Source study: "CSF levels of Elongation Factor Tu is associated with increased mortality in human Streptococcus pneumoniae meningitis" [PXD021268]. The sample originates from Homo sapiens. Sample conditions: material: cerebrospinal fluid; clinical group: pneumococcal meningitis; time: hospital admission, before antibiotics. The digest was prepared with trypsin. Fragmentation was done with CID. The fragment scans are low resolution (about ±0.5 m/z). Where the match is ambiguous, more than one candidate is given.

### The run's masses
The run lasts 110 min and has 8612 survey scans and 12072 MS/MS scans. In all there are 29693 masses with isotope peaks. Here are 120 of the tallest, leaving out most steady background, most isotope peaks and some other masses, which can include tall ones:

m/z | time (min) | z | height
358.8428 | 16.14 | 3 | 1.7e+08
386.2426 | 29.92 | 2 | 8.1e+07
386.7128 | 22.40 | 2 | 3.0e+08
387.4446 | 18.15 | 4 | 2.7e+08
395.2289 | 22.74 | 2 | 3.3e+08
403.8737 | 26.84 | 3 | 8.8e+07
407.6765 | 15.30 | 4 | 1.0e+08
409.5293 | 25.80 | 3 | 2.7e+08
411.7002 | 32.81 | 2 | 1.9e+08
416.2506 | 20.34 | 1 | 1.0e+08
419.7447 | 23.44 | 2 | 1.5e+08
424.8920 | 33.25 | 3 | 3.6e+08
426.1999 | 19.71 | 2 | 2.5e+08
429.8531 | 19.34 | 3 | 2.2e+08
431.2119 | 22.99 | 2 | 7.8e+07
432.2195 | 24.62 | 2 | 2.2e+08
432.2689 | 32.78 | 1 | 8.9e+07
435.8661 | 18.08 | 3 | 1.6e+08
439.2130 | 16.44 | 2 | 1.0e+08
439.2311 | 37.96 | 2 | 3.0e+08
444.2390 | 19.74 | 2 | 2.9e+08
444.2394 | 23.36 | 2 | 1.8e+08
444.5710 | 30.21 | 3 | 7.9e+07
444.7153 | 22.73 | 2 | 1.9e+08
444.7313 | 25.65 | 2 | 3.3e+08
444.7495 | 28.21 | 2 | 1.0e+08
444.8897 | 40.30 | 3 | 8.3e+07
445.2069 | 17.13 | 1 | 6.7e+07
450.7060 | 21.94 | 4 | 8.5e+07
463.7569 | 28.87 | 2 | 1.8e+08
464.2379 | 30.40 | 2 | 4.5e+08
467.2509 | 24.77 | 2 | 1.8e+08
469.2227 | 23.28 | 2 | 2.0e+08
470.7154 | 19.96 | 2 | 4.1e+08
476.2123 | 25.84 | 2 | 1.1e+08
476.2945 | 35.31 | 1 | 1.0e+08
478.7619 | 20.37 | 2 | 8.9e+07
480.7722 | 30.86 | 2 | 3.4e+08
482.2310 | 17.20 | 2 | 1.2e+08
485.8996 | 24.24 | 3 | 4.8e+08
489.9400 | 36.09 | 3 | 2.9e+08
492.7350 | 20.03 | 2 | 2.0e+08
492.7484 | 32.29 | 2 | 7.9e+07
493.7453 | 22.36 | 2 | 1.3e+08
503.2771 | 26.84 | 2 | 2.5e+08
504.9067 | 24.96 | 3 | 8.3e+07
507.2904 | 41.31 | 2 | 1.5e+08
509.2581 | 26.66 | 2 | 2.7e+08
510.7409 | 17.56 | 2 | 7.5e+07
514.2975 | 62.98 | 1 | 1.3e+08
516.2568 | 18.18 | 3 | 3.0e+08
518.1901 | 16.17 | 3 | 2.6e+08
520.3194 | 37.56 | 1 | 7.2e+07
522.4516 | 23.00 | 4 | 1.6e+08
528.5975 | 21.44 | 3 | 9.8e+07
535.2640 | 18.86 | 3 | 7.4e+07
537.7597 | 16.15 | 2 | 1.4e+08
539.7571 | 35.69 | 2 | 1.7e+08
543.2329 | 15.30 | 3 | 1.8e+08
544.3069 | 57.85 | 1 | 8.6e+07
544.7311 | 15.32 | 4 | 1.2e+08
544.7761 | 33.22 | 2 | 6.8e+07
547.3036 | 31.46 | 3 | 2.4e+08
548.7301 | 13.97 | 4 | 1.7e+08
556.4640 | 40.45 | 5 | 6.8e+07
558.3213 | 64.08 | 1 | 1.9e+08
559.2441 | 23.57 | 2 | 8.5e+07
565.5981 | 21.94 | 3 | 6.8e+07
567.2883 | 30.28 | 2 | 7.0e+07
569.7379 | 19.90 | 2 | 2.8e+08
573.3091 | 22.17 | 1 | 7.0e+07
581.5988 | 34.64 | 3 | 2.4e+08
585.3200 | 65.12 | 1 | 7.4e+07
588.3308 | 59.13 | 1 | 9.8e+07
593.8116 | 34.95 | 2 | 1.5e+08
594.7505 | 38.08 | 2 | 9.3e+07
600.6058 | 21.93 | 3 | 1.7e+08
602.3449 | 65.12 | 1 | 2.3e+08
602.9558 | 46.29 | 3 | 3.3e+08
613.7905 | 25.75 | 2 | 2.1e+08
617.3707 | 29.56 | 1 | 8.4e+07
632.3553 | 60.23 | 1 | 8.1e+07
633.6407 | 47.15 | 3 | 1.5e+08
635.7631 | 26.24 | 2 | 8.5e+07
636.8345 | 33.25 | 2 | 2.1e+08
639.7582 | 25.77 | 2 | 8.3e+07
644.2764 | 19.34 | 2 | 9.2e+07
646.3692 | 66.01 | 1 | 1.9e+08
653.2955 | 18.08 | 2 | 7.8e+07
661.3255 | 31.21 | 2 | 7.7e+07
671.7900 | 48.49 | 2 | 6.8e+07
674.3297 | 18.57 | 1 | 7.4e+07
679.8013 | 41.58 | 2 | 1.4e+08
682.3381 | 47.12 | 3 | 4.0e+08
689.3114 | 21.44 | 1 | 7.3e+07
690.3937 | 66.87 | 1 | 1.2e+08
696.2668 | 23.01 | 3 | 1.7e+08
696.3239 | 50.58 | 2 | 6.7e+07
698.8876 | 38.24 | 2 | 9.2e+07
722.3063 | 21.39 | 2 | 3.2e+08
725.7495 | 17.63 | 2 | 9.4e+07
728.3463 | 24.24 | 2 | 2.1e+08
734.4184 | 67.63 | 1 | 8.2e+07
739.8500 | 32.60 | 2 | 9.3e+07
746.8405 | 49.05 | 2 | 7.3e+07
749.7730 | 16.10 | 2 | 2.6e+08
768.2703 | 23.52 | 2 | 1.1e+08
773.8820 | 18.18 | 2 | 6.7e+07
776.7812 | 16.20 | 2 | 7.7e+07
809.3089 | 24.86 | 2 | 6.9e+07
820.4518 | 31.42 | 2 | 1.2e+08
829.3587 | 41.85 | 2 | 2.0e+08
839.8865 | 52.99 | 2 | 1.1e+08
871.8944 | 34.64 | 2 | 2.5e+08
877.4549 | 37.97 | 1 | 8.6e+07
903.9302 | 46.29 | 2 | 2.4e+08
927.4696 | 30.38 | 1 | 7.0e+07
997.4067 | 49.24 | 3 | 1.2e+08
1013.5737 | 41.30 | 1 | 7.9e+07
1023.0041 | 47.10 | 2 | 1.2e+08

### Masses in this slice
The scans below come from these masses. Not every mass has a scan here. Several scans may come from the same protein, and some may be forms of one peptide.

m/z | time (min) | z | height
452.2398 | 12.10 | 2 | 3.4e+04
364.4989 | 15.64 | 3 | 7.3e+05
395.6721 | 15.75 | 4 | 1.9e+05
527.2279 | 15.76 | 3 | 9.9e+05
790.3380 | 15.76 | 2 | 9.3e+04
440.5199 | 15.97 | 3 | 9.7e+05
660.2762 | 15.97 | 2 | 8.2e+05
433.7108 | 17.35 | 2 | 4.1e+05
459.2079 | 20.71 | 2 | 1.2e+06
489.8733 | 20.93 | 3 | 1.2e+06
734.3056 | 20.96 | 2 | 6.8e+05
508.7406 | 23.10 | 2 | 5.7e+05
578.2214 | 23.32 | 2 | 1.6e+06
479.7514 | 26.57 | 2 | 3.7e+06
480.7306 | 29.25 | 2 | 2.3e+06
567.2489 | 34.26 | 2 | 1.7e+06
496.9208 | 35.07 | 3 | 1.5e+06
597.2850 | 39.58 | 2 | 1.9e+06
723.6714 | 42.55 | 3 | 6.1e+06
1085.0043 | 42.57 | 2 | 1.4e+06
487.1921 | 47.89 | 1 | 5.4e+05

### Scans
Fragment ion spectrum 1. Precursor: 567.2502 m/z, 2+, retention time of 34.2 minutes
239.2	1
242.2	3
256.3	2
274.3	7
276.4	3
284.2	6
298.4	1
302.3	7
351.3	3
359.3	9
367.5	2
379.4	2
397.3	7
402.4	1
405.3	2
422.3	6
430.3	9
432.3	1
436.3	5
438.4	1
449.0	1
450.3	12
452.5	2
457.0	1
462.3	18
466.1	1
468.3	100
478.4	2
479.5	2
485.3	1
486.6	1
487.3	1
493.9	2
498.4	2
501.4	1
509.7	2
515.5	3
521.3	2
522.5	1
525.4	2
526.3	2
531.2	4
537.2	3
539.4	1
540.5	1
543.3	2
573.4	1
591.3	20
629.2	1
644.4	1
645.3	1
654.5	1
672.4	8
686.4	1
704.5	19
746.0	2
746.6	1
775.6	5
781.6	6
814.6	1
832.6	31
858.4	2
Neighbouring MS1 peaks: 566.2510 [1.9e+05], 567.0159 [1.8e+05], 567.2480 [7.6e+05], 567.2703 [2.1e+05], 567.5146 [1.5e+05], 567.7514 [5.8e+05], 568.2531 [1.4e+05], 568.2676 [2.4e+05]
Candidates:
* DWGALEGETR	99%
From: Plastin-2 (LCP1, P13796)
Assignments:
m/z 274.3: a2
m/z 276.4: y2
m/z 284.2: b2-H2O
m/z 302.3: b2
m/z 359.3: b3
m/z 379.4: y7-H2O(2+)
m/z 430.3: b4
m/z 462.3: y4
m/z 543.3: b5
m/z 591.3: y5
m/z 672.4: b6
m/z 704.5: y6
m/z 775.6: y7
m/z 832.6: y8

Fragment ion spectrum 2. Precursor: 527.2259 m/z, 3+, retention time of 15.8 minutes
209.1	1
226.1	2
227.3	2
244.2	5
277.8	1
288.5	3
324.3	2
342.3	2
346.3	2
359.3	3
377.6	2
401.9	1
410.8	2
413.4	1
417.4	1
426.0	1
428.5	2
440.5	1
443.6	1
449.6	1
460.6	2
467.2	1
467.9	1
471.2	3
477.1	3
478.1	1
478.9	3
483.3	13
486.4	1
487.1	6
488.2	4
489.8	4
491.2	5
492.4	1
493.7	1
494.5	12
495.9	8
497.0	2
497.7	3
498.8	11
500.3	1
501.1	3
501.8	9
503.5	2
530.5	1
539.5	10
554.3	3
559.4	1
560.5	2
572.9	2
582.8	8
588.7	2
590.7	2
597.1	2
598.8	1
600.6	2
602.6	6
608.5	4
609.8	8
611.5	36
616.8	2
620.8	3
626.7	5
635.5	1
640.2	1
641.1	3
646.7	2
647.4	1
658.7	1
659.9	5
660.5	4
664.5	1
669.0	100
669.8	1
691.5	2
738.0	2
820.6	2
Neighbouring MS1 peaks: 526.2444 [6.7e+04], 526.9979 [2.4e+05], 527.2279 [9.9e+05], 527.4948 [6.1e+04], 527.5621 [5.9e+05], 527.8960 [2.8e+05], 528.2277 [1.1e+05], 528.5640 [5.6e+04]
Candidates:
* DQDGSGTVEHHELR	99%
From: Grancalcin (GCA, P28676)
Assignments:
m/z 226.1: b2-H2O
m/z 244.2: b2
m/z 288.5: y2
m/z 359.3: b3
m/z 483.3: y13-H2O(3+) or y13-NH3(3+)
m/z 501.8: y8-H2O(2+)
m/z 539.5: y9(2+)
m/z 554.3: y4
m/z 611.5: y11(2+)
m/z 669.0: y12(2+)
m/z 820.6: y6

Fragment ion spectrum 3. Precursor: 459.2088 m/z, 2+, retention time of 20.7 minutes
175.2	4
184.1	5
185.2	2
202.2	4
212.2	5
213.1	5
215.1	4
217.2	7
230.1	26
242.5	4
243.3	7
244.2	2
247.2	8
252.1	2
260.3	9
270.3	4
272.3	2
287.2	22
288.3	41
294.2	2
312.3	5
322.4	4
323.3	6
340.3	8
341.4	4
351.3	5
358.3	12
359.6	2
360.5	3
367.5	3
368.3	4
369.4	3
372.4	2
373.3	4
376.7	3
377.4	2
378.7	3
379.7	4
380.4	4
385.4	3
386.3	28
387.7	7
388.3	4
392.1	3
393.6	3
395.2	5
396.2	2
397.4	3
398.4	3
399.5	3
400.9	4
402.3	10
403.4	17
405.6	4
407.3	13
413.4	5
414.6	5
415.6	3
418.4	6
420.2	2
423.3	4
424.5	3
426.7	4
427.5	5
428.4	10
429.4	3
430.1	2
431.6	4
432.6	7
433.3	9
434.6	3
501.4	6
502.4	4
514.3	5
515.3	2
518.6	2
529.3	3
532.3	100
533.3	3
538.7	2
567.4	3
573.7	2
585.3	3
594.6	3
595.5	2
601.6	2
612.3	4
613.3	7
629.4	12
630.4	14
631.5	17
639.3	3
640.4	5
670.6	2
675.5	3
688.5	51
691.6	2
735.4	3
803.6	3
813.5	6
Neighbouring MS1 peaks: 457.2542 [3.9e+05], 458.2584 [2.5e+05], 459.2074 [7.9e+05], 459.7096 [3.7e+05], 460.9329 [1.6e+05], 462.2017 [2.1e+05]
Candidates:
* NDGVEDLR	99%
From: Glutathione S-transferase P (GSTP1, P09211)
Assignments:
m/z 175.2: y1
m/z 202.2: a2
m/z 212.2: b2-H2O
m/z 213.1: b2-NH3
m/z 230.1: b2
m/z 287.2: b3
m/z 288.3: y2
m/z 358.3: a4
m/z 368.3: b4-H2O
m/z 386.3: b4
m/z 402.3: y7(2+)
m/z 403.4: y3
m/z 532.3: y4
m/z 533.3: y4 M+1
m/z 612.3: b6-H2O
m/z 630.4: b6
m/z 631.5: y5
m/z 688.5: y6
m/z 803.6: y7

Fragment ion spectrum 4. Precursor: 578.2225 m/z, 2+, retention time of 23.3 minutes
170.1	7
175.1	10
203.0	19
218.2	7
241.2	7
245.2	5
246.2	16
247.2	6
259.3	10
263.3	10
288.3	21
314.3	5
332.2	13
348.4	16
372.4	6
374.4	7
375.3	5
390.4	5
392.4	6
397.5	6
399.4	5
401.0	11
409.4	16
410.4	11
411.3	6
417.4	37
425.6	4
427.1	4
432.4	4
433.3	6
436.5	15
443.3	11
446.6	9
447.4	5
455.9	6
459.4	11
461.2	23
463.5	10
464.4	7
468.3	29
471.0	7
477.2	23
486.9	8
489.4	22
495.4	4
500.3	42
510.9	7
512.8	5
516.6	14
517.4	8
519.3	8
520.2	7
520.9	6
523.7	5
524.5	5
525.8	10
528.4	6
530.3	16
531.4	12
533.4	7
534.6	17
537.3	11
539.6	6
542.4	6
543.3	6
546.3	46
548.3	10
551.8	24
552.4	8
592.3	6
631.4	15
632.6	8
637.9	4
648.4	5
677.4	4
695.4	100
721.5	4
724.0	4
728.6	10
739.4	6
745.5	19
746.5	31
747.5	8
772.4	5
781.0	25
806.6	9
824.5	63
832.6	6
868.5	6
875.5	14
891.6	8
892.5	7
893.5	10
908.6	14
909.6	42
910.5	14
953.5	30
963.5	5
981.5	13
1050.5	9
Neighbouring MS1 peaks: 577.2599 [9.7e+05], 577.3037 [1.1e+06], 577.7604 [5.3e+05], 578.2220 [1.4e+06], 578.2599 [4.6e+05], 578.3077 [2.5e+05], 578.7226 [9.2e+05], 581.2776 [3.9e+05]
Candidates:
* SDEEM[Oxidation]MELR	75%
* SDEEMM[Oxidation]ELR	20%
From: Plastin-2 (LCP1, P13796)
Assignments (first sequence):
m/z 175.1: a2 or y1
m/z 203.0: b2
m/z 288.3: y2
m/z 332.2: b3
m/z 348.4: y5(2+)
m/z 399.4: y3-H2O
m/z 417.4: y3
m/z 443.3: b4-H2O
m/z 461.2: b4
m/z 548.3: y4
m/z 677.4: y5-H2O
m/z 695.4: y5
m/z 739.4: b6
m/z 824.5: y6
m/z 868.5: b7
m/z 953.5: y7
m/z 963.5: b8-H2O
m/z 981.5: b8
m/z 1050.5: y8-H2O

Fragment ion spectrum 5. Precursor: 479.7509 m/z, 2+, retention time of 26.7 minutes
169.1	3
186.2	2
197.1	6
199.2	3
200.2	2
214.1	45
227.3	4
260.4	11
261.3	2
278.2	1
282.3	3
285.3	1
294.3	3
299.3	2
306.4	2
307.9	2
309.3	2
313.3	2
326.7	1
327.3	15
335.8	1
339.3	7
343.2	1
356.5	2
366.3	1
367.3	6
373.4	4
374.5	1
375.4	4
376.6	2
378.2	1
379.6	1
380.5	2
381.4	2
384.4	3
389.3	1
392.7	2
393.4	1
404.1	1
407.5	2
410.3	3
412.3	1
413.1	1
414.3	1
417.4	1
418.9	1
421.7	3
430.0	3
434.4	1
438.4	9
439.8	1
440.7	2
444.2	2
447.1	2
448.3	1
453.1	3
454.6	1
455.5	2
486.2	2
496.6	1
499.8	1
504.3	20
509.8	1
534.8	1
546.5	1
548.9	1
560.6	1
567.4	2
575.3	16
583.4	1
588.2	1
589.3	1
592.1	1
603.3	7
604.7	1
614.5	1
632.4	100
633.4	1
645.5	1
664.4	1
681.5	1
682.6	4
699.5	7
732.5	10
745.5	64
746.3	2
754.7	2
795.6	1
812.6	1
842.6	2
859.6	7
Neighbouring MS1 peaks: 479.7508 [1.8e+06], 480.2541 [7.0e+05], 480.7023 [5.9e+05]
Candidates:
* VNIGAEDLK	99%
From: Plastin-2 (LCP1, P13796)
Assignments:
m/z 197.1: b2-NH3
m/z 214.1: b2
m/z 260.4: y2
m/z 327.3: b3
m/z 367.3: b4-NH3
m/z 373.4: y7(2+)
m/z 375.4: y3
m/z 384.4: b4
m/z 438.4: b5-NH3
m/z 455.5: b5
m/z 504.3: y4
m/z 575.3: y5
m/z 632.4: y6
m/z 633.4: y6 M+1
m/z 682.6: b7-NH3
m/z 699.5: b7
m/z 745.5: y7
m/z 746.3: y7 M+1
m/z 859.6: y8

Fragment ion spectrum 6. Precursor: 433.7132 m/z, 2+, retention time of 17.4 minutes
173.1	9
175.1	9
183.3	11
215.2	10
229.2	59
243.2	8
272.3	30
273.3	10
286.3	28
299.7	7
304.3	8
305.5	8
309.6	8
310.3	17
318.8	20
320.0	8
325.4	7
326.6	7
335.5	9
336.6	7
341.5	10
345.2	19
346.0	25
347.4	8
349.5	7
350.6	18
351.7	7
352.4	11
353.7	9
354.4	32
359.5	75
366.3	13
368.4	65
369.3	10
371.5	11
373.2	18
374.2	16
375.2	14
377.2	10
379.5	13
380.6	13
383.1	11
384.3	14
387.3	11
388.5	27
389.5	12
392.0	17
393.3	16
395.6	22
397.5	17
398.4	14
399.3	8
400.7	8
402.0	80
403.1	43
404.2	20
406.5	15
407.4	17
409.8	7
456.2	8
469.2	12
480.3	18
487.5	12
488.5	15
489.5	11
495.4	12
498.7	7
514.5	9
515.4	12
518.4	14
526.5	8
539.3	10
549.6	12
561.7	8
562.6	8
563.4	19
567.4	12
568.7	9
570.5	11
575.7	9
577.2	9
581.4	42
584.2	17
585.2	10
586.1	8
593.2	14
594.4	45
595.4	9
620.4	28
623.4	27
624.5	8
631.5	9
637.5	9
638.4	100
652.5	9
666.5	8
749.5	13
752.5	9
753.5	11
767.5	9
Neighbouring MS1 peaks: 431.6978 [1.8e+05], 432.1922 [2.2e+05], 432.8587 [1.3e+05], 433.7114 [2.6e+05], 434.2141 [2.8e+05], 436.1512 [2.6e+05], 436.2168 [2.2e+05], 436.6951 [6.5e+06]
Candidates:
* VDHQTGPI	99%
From: Glucose-6-phosphate isomerase (GPI, P06744)
Assignments:
m/z 215.2: b2
m/z 229.2: y2
m/z 286.3: y3
m/z 352.4: b3
m/z 368.4: b7(2+)
m/z 387.3: y4
m/z 480.3: b4
m/z 515.4: y5
m/z 563.4: b5-H2O
m/z 581.4: b5
m/z 620.4: b6-H2O
m/z 638.4: b6
m/z 652.5: y6
m/z 767.5: y7

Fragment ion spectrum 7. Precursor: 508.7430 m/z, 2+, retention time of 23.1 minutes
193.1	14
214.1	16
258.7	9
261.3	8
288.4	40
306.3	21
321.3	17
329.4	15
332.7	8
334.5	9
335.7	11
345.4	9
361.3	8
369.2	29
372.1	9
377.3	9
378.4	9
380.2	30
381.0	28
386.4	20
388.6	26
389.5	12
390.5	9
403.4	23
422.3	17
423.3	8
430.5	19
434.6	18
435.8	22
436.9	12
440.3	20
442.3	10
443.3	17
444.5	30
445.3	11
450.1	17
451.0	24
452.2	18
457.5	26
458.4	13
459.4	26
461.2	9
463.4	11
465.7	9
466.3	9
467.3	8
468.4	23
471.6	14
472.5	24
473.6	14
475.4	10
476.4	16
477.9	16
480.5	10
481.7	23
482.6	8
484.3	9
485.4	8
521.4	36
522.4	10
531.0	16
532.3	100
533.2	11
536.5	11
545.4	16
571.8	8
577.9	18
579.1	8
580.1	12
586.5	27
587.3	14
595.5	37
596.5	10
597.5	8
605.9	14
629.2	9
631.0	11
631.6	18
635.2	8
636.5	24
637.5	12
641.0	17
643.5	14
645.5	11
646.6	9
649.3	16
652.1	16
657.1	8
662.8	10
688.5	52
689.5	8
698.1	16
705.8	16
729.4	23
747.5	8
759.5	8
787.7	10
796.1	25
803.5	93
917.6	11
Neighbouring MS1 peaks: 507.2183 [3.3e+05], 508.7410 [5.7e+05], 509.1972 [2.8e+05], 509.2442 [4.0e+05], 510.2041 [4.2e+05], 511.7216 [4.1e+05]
Compared with scan 3, the neutral mass is about 99.07 Da heavier. The peaks in common include that scan's y2, y3, y4, y6 and y7. Moved by the same mass: that scan's b4 to 485.4 (b5 here), b6 to 729.4 (b7 here).
Candidates:
* VNDGVEDLR	99%
From: Glutathione S-transferase P (GSTP1, P09211)
Assignments:
m/z 214.1: b2
m/z 288.4: y2
m/z 403.4: y3
m/z 468.4: b5-NH3
m/z 485.4: b5
m/z 532.3: y4
m/z 533.2: y4 M+1
m/z 688.5: y6
m/z 689.5: y6 M+1
m/z 729.4: b7
m/z 803.5: y7
m/z 917.6: y8

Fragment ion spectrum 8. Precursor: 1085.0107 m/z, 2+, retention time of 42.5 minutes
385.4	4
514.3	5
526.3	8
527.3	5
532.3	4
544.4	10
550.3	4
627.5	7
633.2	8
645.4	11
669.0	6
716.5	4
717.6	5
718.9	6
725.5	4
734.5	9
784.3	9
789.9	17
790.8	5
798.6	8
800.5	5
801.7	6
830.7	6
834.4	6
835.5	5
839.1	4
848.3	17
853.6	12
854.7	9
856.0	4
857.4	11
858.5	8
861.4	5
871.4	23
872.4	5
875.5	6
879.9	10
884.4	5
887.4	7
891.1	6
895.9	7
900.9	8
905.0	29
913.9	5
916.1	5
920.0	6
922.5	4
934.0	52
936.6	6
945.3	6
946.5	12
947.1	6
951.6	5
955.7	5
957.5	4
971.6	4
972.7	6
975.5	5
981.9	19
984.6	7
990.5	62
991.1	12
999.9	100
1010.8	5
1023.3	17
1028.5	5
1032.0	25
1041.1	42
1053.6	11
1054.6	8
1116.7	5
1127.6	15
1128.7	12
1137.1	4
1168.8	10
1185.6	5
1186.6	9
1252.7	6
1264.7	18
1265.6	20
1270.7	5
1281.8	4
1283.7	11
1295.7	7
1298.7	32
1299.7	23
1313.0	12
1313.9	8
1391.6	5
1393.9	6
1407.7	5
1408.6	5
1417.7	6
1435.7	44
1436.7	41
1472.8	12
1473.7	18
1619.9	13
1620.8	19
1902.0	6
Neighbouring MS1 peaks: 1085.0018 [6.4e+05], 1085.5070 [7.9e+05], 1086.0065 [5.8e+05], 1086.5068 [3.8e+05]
Candidates:
* GNPGSHFC[Carbamidomethyl]GGTLIHPSFVLTA	90%
From: Myeloblastin (PRTN3, P24158)
Assignments:
m/z 716.5: y7-H2O
m/z 734.5: y7
m/z 853.6: y8-H2O
m/z 857.4: b8
m/z 858.5: b8 M+1
m/z 871.4: y8
m/z 872.4: y8 M+1
m/z 922.5: y17(2+)
m/z 971.6: b10
m/z 984.6: y9
m/z 990.5: b19(2+) or y19-H2O(2+)
m/z 999.9: y19(2+)
m/z 1185.6: b12
m/z 1270.7: a13
m/z 1281.8: b13-NH3
m/z 1298.7: b13
m/z 1299.7: b13 M+1
m/z 1313.0: y13
m/z 1313.9: y13 M+1
m/z 1407.7: a14
m/z 1417.7: b14-H2O
m/z 1435.7: b14
m/z 1436.7: b14 M+1
m/z 1472.8: y14
m/z 1619.9: y15 or b16

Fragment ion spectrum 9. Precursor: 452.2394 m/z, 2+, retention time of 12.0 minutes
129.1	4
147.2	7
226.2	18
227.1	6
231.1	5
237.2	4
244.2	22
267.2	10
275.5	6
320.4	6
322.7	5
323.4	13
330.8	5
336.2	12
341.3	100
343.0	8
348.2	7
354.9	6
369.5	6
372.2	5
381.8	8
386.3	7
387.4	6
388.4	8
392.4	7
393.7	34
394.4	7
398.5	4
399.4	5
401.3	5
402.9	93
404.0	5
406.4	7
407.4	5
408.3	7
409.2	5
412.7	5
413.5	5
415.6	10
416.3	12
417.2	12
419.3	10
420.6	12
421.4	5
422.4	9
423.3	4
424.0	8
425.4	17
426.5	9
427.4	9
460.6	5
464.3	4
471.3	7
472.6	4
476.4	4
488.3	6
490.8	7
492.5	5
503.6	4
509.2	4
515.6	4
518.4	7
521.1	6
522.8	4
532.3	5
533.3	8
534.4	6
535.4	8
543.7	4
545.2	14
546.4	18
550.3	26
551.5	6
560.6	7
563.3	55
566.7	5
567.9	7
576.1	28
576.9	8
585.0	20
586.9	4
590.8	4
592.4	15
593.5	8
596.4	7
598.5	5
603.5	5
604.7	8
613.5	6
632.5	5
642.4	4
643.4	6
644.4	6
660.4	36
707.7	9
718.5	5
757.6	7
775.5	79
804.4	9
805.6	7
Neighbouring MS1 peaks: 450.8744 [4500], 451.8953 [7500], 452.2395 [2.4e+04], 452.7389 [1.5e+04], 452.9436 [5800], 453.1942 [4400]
Candidates:
* KDGYVPPK	99%
From: Coronin-1A (CORO1A, P31146)
Assignments:
m/z 147.2: y1
m/z 226.2: b2-H2O or y2-H2O
m/z 244.2: b2 or y2
m/z 323.4: y3-H2O
m/z 341.3: y3
m/z 388.4: y7(2+)
m/z 464.3: b4
m/z 535.4: a5
m/z 546.4: b5-NH3
m/z 563.3: b5
m/z 660.4: y6
m/z 775.5: y7

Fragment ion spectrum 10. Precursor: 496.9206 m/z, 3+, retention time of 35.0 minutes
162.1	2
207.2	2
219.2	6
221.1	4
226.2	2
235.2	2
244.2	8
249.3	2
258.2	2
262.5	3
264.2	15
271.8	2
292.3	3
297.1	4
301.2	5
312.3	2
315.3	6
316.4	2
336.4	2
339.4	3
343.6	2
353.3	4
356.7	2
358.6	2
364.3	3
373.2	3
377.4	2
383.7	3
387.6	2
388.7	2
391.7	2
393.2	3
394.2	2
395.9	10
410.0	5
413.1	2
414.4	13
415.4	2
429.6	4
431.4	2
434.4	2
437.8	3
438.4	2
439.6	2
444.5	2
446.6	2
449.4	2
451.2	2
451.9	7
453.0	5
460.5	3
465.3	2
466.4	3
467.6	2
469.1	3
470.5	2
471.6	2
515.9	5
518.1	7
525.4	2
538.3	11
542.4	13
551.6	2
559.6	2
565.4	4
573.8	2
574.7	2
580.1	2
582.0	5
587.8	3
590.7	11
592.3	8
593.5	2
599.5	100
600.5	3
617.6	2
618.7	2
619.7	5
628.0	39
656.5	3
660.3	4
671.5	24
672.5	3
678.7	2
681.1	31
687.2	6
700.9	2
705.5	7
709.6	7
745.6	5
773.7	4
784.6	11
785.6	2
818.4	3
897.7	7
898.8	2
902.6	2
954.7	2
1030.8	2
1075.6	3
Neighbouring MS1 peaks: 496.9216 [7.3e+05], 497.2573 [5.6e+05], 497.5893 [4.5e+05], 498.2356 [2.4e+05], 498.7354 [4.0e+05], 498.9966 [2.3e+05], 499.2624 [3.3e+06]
Candidates:
* [Carbamidomethyl]-AYYHLLEQVAPK	45%
* AYYH[Carbamidomethyl]LLEQVAPK	15%
From: Plastin-2 (LCP1, P13796), if the peptide is right
Assignments (first sequence):
m/z 226.2: y2-H2O
m/z 244.2: y2
m/z 264.2: a2
m/z 292.3: b2
m/z 315.3: y3
m/z 336.4: y6(2+)
m/z 414.4: y4
m/z 415.4: y4 M+1
m/z 518.1: y9(2+)
m/z 525.4: y5-NH3
m/z 538.3: b8(2+)
m/z 542.4: y5
m/z 590.7: y10-H2O(2+)
m/z 592.3: b4
m/z 593.5: b4 M+1
m/z 599.5: y10(2+)
m/z 671.5: y6
m/z 672.5: y6 M+1
m/z 681.1: y11(2+)
m/z 705.5: b5
m/z 784.6: y7
m/z 785.6: y7 M+1
m/z 897.7: y8
m/z 898.8: y8 M+1
m/z 1075.6: b8

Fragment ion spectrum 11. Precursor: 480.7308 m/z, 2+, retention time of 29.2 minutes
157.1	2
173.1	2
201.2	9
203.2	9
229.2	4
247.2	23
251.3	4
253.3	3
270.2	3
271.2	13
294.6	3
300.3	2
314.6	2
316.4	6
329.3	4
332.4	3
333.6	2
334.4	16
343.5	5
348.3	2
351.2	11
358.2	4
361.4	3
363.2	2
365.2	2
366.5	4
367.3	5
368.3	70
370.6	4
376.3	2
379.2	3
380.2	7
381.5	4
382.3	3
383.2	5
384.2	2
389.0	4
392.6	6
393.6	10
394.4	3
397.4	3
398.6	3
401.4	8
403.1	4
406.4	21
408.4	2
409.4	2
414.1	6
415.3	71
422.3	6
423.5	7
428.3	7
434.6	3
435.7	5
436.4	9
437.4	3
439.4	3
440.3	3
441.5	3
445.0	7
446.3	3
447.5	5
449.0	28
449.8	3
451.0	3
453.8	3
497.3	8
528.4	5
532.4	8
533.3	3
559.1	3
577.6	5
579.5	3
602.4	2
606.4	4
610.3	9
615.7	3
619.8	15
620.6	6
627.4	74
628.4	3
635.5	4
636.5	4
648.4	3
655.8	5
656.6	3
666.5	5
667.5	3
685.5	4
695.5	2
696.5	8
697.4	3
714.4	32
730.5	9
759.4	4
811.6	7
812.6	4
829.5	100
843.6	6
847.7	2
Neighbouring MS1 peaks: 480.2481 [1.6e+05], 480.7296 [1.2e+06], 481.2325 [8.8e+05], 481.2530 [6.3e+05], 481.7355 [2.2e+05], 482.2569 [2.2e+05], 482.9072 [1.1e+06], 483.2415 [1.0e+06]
Candidates:
* VNHLYSDL	95%
From: Plastin-2 (LCP1, P13796)
Assignments:
m/z 229.2: y2-H2O
m/z 247.2: y2
m/z 334.4: y3 or b3-NH3
m/z 351.2: b3
m/z 415.3: b7(2+)
m/z 446.3: b4-H2O
m/z 497.3: y4
m/z 610.3: y5
m/z 627.4: b5
m/z 628.4: b5 M+1
m/z 714.4: b6
m/z 829.5: b7

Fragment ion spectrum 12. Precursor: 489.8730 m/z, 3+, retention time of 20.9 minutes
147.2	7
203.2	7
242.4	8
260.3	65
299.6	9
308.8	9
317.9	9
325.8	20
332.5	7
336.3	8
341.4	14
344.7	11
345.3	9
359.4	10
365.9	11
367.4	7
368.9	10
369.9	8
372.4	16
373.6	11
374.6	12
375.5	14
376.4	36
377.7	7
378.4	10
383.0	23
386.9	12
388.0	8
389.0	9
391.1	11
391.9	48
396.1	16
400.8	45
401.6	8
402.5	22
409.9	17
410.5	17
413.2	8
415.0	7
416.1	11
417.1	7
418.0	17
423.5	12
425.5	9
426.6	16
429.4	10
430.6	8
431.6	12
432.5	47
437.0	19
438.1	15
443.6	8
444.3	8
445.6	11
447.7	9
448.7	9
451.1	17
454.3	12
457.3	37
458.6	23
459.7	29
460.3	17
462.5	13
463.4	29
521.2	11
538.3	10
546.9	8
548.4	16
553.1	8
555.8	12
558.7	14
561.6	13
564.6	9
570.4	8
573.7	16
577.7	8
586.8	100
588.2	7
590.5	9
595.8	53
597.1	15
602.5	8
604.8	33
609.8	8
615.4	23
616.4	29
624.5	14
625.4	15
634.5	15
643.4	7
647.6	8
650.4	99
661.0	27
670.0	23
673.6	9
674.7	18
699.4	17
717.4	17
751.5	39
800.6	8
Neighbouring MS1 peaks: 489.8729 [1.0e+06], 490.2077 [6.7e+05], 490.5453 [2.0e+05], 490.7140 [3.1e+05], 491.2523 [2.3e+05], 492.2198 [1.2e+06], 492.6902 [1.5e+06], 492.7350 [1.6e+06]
Candidates:
* TTHFETTC[Carbamidomethyl]DDIK	99%
From: Rab GDP dissociation inhibitor beta (GDI2, P50395)
Assignments:
m/z 147.2: y1
m/z 203.2: b2
m/z 242.4: y2-H2O
m/z 260.3: y2
m/z 359.4: b6(2+)
m/z 367.4: y6-H2O(2+)
m/z 376.4: y6(2+)
m/z 400.8: b7-H2O(2+)
m/z 409.9: b7(2+)
m/z 595.8: b10-H2O(2+)
m/z 604.8: b10(2+)
m/z 616.4: b5
m/z 650.4: y5
m/z 717.4: b6
m/z 751.5: y6

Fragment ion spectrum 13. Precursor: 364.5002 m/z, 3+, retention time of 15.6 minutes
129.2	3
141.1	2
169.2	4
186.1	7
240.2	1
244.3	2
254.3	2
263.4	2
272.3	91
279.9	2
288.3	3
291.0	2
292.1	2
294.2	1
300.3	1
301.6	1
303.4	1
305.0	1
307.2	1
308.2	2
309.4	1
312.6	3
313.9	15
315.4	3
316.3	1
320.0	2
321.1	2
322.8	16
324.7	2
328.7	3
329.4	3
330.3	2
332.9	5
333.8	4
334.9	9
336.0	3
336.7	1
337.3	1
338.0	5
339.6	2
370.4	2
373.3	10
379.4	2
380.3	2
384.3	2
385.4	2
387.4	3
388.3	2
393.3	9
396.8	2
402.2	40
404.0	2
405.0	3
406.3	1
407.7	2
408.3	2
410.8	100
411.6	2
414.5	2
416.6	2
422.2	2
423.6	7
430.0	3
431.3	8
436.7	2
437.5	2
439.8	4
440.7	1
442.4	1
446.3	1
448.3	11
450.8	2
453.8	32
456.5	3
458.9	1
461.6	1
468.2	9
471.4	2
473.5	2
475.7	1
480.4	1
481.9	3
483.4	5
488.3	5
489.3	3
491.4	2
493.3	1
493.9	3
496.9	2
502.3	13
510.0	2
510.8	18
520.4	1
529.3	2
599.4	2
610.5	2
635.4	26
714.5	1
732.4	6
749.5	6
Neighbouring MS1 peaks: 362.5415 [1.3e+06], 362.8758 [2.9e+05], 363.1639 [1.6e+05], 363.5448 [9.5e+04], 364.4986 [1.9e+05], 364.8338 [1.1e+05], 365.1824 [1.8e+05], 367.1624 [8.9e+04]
Candidates:
* ANFDEKDPR	99%
From: Rab GDP dissociation inhibitor beta (GDI2, P50395)
Assignments:
m/z 169.2: b2-NH3
m/z 186.1: b2
m/z 272.3: y2
m/z 313.9: y5-H2O(2+)
m/z 322.8: y5(2+)
m/z 380.3: y6(2+)
m/z 387.4: y3
m/z 410.8: b7(2+)
m/z 448.3: b4
m/z 453.8: y7(2+)
m/z 510.8: y8(2+)

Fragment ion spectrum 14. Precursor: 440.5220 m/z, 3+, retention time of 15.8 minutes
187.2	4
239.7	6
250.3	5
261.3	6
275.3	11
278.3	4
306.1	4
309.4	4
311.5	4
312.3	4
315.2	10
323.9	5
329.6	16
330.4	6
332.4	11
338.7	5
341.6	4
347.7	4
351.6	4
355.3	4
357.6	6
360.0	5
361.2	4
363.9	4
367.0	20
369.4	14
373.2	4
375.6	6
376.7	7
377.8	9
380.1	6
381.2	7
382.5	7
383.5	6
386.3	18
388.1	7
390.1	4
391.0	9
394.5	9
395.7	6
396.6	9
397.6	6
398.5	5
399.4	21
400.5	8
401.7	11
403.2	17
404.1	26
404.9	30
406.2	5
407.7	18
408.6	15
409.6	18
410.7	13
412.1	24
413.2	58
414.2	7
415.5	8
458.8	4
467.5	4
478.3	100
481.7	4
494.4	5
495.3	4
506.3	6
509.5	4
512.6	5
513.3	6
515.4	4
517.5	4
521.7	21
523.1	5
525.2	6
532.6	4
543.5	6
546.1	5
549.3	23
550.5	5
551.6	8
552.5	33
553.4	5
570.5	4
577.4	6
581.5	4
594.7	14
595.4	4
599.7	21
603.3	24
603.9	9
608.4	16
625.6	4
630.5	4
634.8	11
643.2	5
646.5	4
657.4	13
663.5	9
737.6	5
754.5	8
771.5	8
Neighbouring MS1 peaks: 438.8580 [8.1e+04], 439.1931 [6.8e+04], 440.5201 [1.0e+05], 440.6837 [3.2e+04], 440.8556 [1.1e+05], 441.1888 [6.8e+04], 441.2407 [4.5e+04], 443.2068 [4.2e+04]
Candidates:
* NYHLENAGC[Carbamidomethyl]NK	98%
From: Plastin-2 (LCP1, P13796)
Assignments:
m/z 275.3: y5(2+)
m/z 278.3: b2
m/z 329.6: b5(2+)
m/z 332.4: y6(2+)
m/z 386.3: b6(2+)
m/z 478.3: y4
m/z 549.3: y5
m/z 603.3: y10(2+)
m/z 657.4: b5
m/z 663.5: y6
m/z 771.5: b6

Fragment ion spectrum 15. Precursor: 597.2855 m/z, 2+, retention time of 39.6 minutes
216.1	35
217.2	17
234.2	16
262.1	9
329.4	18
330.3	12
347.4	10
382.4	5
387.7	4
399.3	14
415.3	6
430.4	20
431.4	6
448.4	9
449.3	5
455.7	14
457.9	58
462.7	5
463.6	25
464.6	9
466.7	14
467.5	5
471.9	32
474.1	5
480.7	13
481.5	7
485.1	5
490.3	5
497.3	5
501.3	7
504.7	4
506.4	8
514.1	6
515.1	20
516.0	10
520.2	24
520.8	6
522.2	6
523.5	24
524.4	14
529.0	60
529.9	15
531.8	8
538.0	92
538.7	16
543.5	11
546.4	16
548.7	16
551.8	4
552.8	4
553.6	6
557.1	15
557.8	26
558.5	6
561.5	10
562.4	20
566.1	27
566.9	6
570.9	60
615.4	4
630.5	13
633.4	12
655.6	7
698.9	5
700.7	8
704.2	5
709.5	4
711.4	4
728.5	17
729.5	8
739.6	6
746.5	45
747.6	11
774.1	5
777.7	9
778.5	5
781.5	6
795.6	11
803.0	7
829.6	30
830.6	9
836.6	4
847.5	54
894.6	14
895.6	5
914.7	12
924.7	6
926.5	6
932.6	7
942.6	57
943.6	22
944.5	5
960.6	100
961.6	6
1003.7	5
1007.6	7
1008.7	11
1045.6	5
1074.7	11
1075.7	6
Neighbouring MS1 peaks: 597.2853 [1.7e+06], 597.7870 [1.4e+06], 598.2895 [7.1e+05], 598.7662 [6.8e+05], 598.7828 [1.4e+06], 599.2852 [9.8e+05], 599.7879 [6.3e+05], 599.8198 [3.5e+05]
Candidates:
* FNHFSLTLNT	99%
From: Glucose-6-phosphate isomerase (GPI, P06744)
Assignments:
m/z 234.2: y2 or a2
m/z 262.1: b2
m/z 347.4: y3
m/z 382.4: b3-NH3
m/z 399.3: b3
m/z 448.4: y4
m/z 538.0: b9(2+)
m/z 546.4: b4
m/z 561.5: y5
m/z 615.4: b5-H2O
m/z 633.4: b5
m/z 728.5: b6-H2O
m/z 729.5: b6-H2O M+1
m/z 746.5: b6
m/z 747.6: b6 M+1
m/z 795.6: y7
m/z 829.6: b7-H2O
m/z 830.6: b7-H2O M+1
m/z 847.5: b7
m/z 942.6: b8-H2O
m/z 960.6: b8
m/z 961.6: b8 M+1
m/z 1074.7: b9
m/z 1075.7: b9 M+1

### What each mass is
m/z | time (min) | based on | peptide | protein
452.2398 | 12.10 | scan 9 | KDGYVPPK | CORO1A
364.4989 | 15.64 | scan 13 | ANFDEKDPR | GDI2
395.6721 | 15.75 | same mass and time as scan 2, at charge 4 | DQDGSGTVEHHELR | GCA
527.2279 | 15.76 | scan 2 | DQDGSGTVEHHELR | GCA
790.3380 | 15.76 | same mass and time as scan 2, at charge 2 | DQDGSGTVEHHELR | GCA
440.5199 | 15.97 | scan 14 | NYHLENAGC[Carbamidomethyl]NK | LCP1
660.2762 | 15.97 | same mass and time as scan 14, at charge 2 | NYHLENAGC[Carbamidomethyl]NK | LCP1
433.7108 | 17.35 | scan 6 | VDHQTGPI | GPI
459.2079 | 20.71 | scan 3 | NDGVEDLR | GSTP1
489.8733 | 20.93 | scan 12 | TTHFETTC[Carbamidomethyl]DDIK | GDI2
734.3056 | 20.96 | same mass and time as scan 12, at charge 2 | TTHFETTC[Carbamidomethyl]DDIK | GDI2
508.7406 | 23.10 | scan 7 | VNDGVEDLR | GSTP1
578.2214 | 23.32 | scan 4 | SDEEM[Oxidation]MELR (site uncertain) | LCP1
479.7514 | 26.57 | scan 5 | VNIGAEDLK | LCP1
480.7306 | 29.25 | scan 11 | VNHLYSDL | LCP1
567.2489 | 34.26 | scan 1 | DWGALEGETR | LCP1
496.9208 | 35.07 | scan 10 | [Carbamidomethyl]-AYYHLLEQVAPK (only a guess) | LCP1, if the peptide is right
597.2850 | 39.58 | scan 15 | FNHFSLTLNT | GPI
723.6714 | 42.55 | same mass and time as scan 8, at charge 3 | GNPGSHFC[Carbamidomethyl]GGTLIHPSFVLTA | PRTN3
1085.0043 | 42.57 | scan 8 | GNPGSHFC[Carbamidomethyl]GGTLIHPSFVLTA | PRTN3
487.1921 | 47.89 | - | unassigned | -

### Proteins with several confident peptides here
- Scans 1, 4, 5, 11 and 14: 5 peptides of Plastin-2 (LCP1, P13796). These scans cover residues 7-15, 209-217, 275-285, 386-395 and 413-420 of its 627 residues. Scan 10 may belong here too.
- Scans 3 and 7: 2 peptides of Glutathione S-transferase P (GSTP1, P09211). These scans cover residues 93-101 of its 210 residues.
- Scans 6 and 15: 2 peptides of Glucose-6-phosphate isomerase (GPI, P06744). These scans cover residues 37-46 and 371-378 of its 558 residues.
- Scans 12 and 13: 2 peptides of Rab GDP dissociation inhibitor beta (GDI2, P50395). These scans cover residues 148-156 and 407-418 of its 445 residues.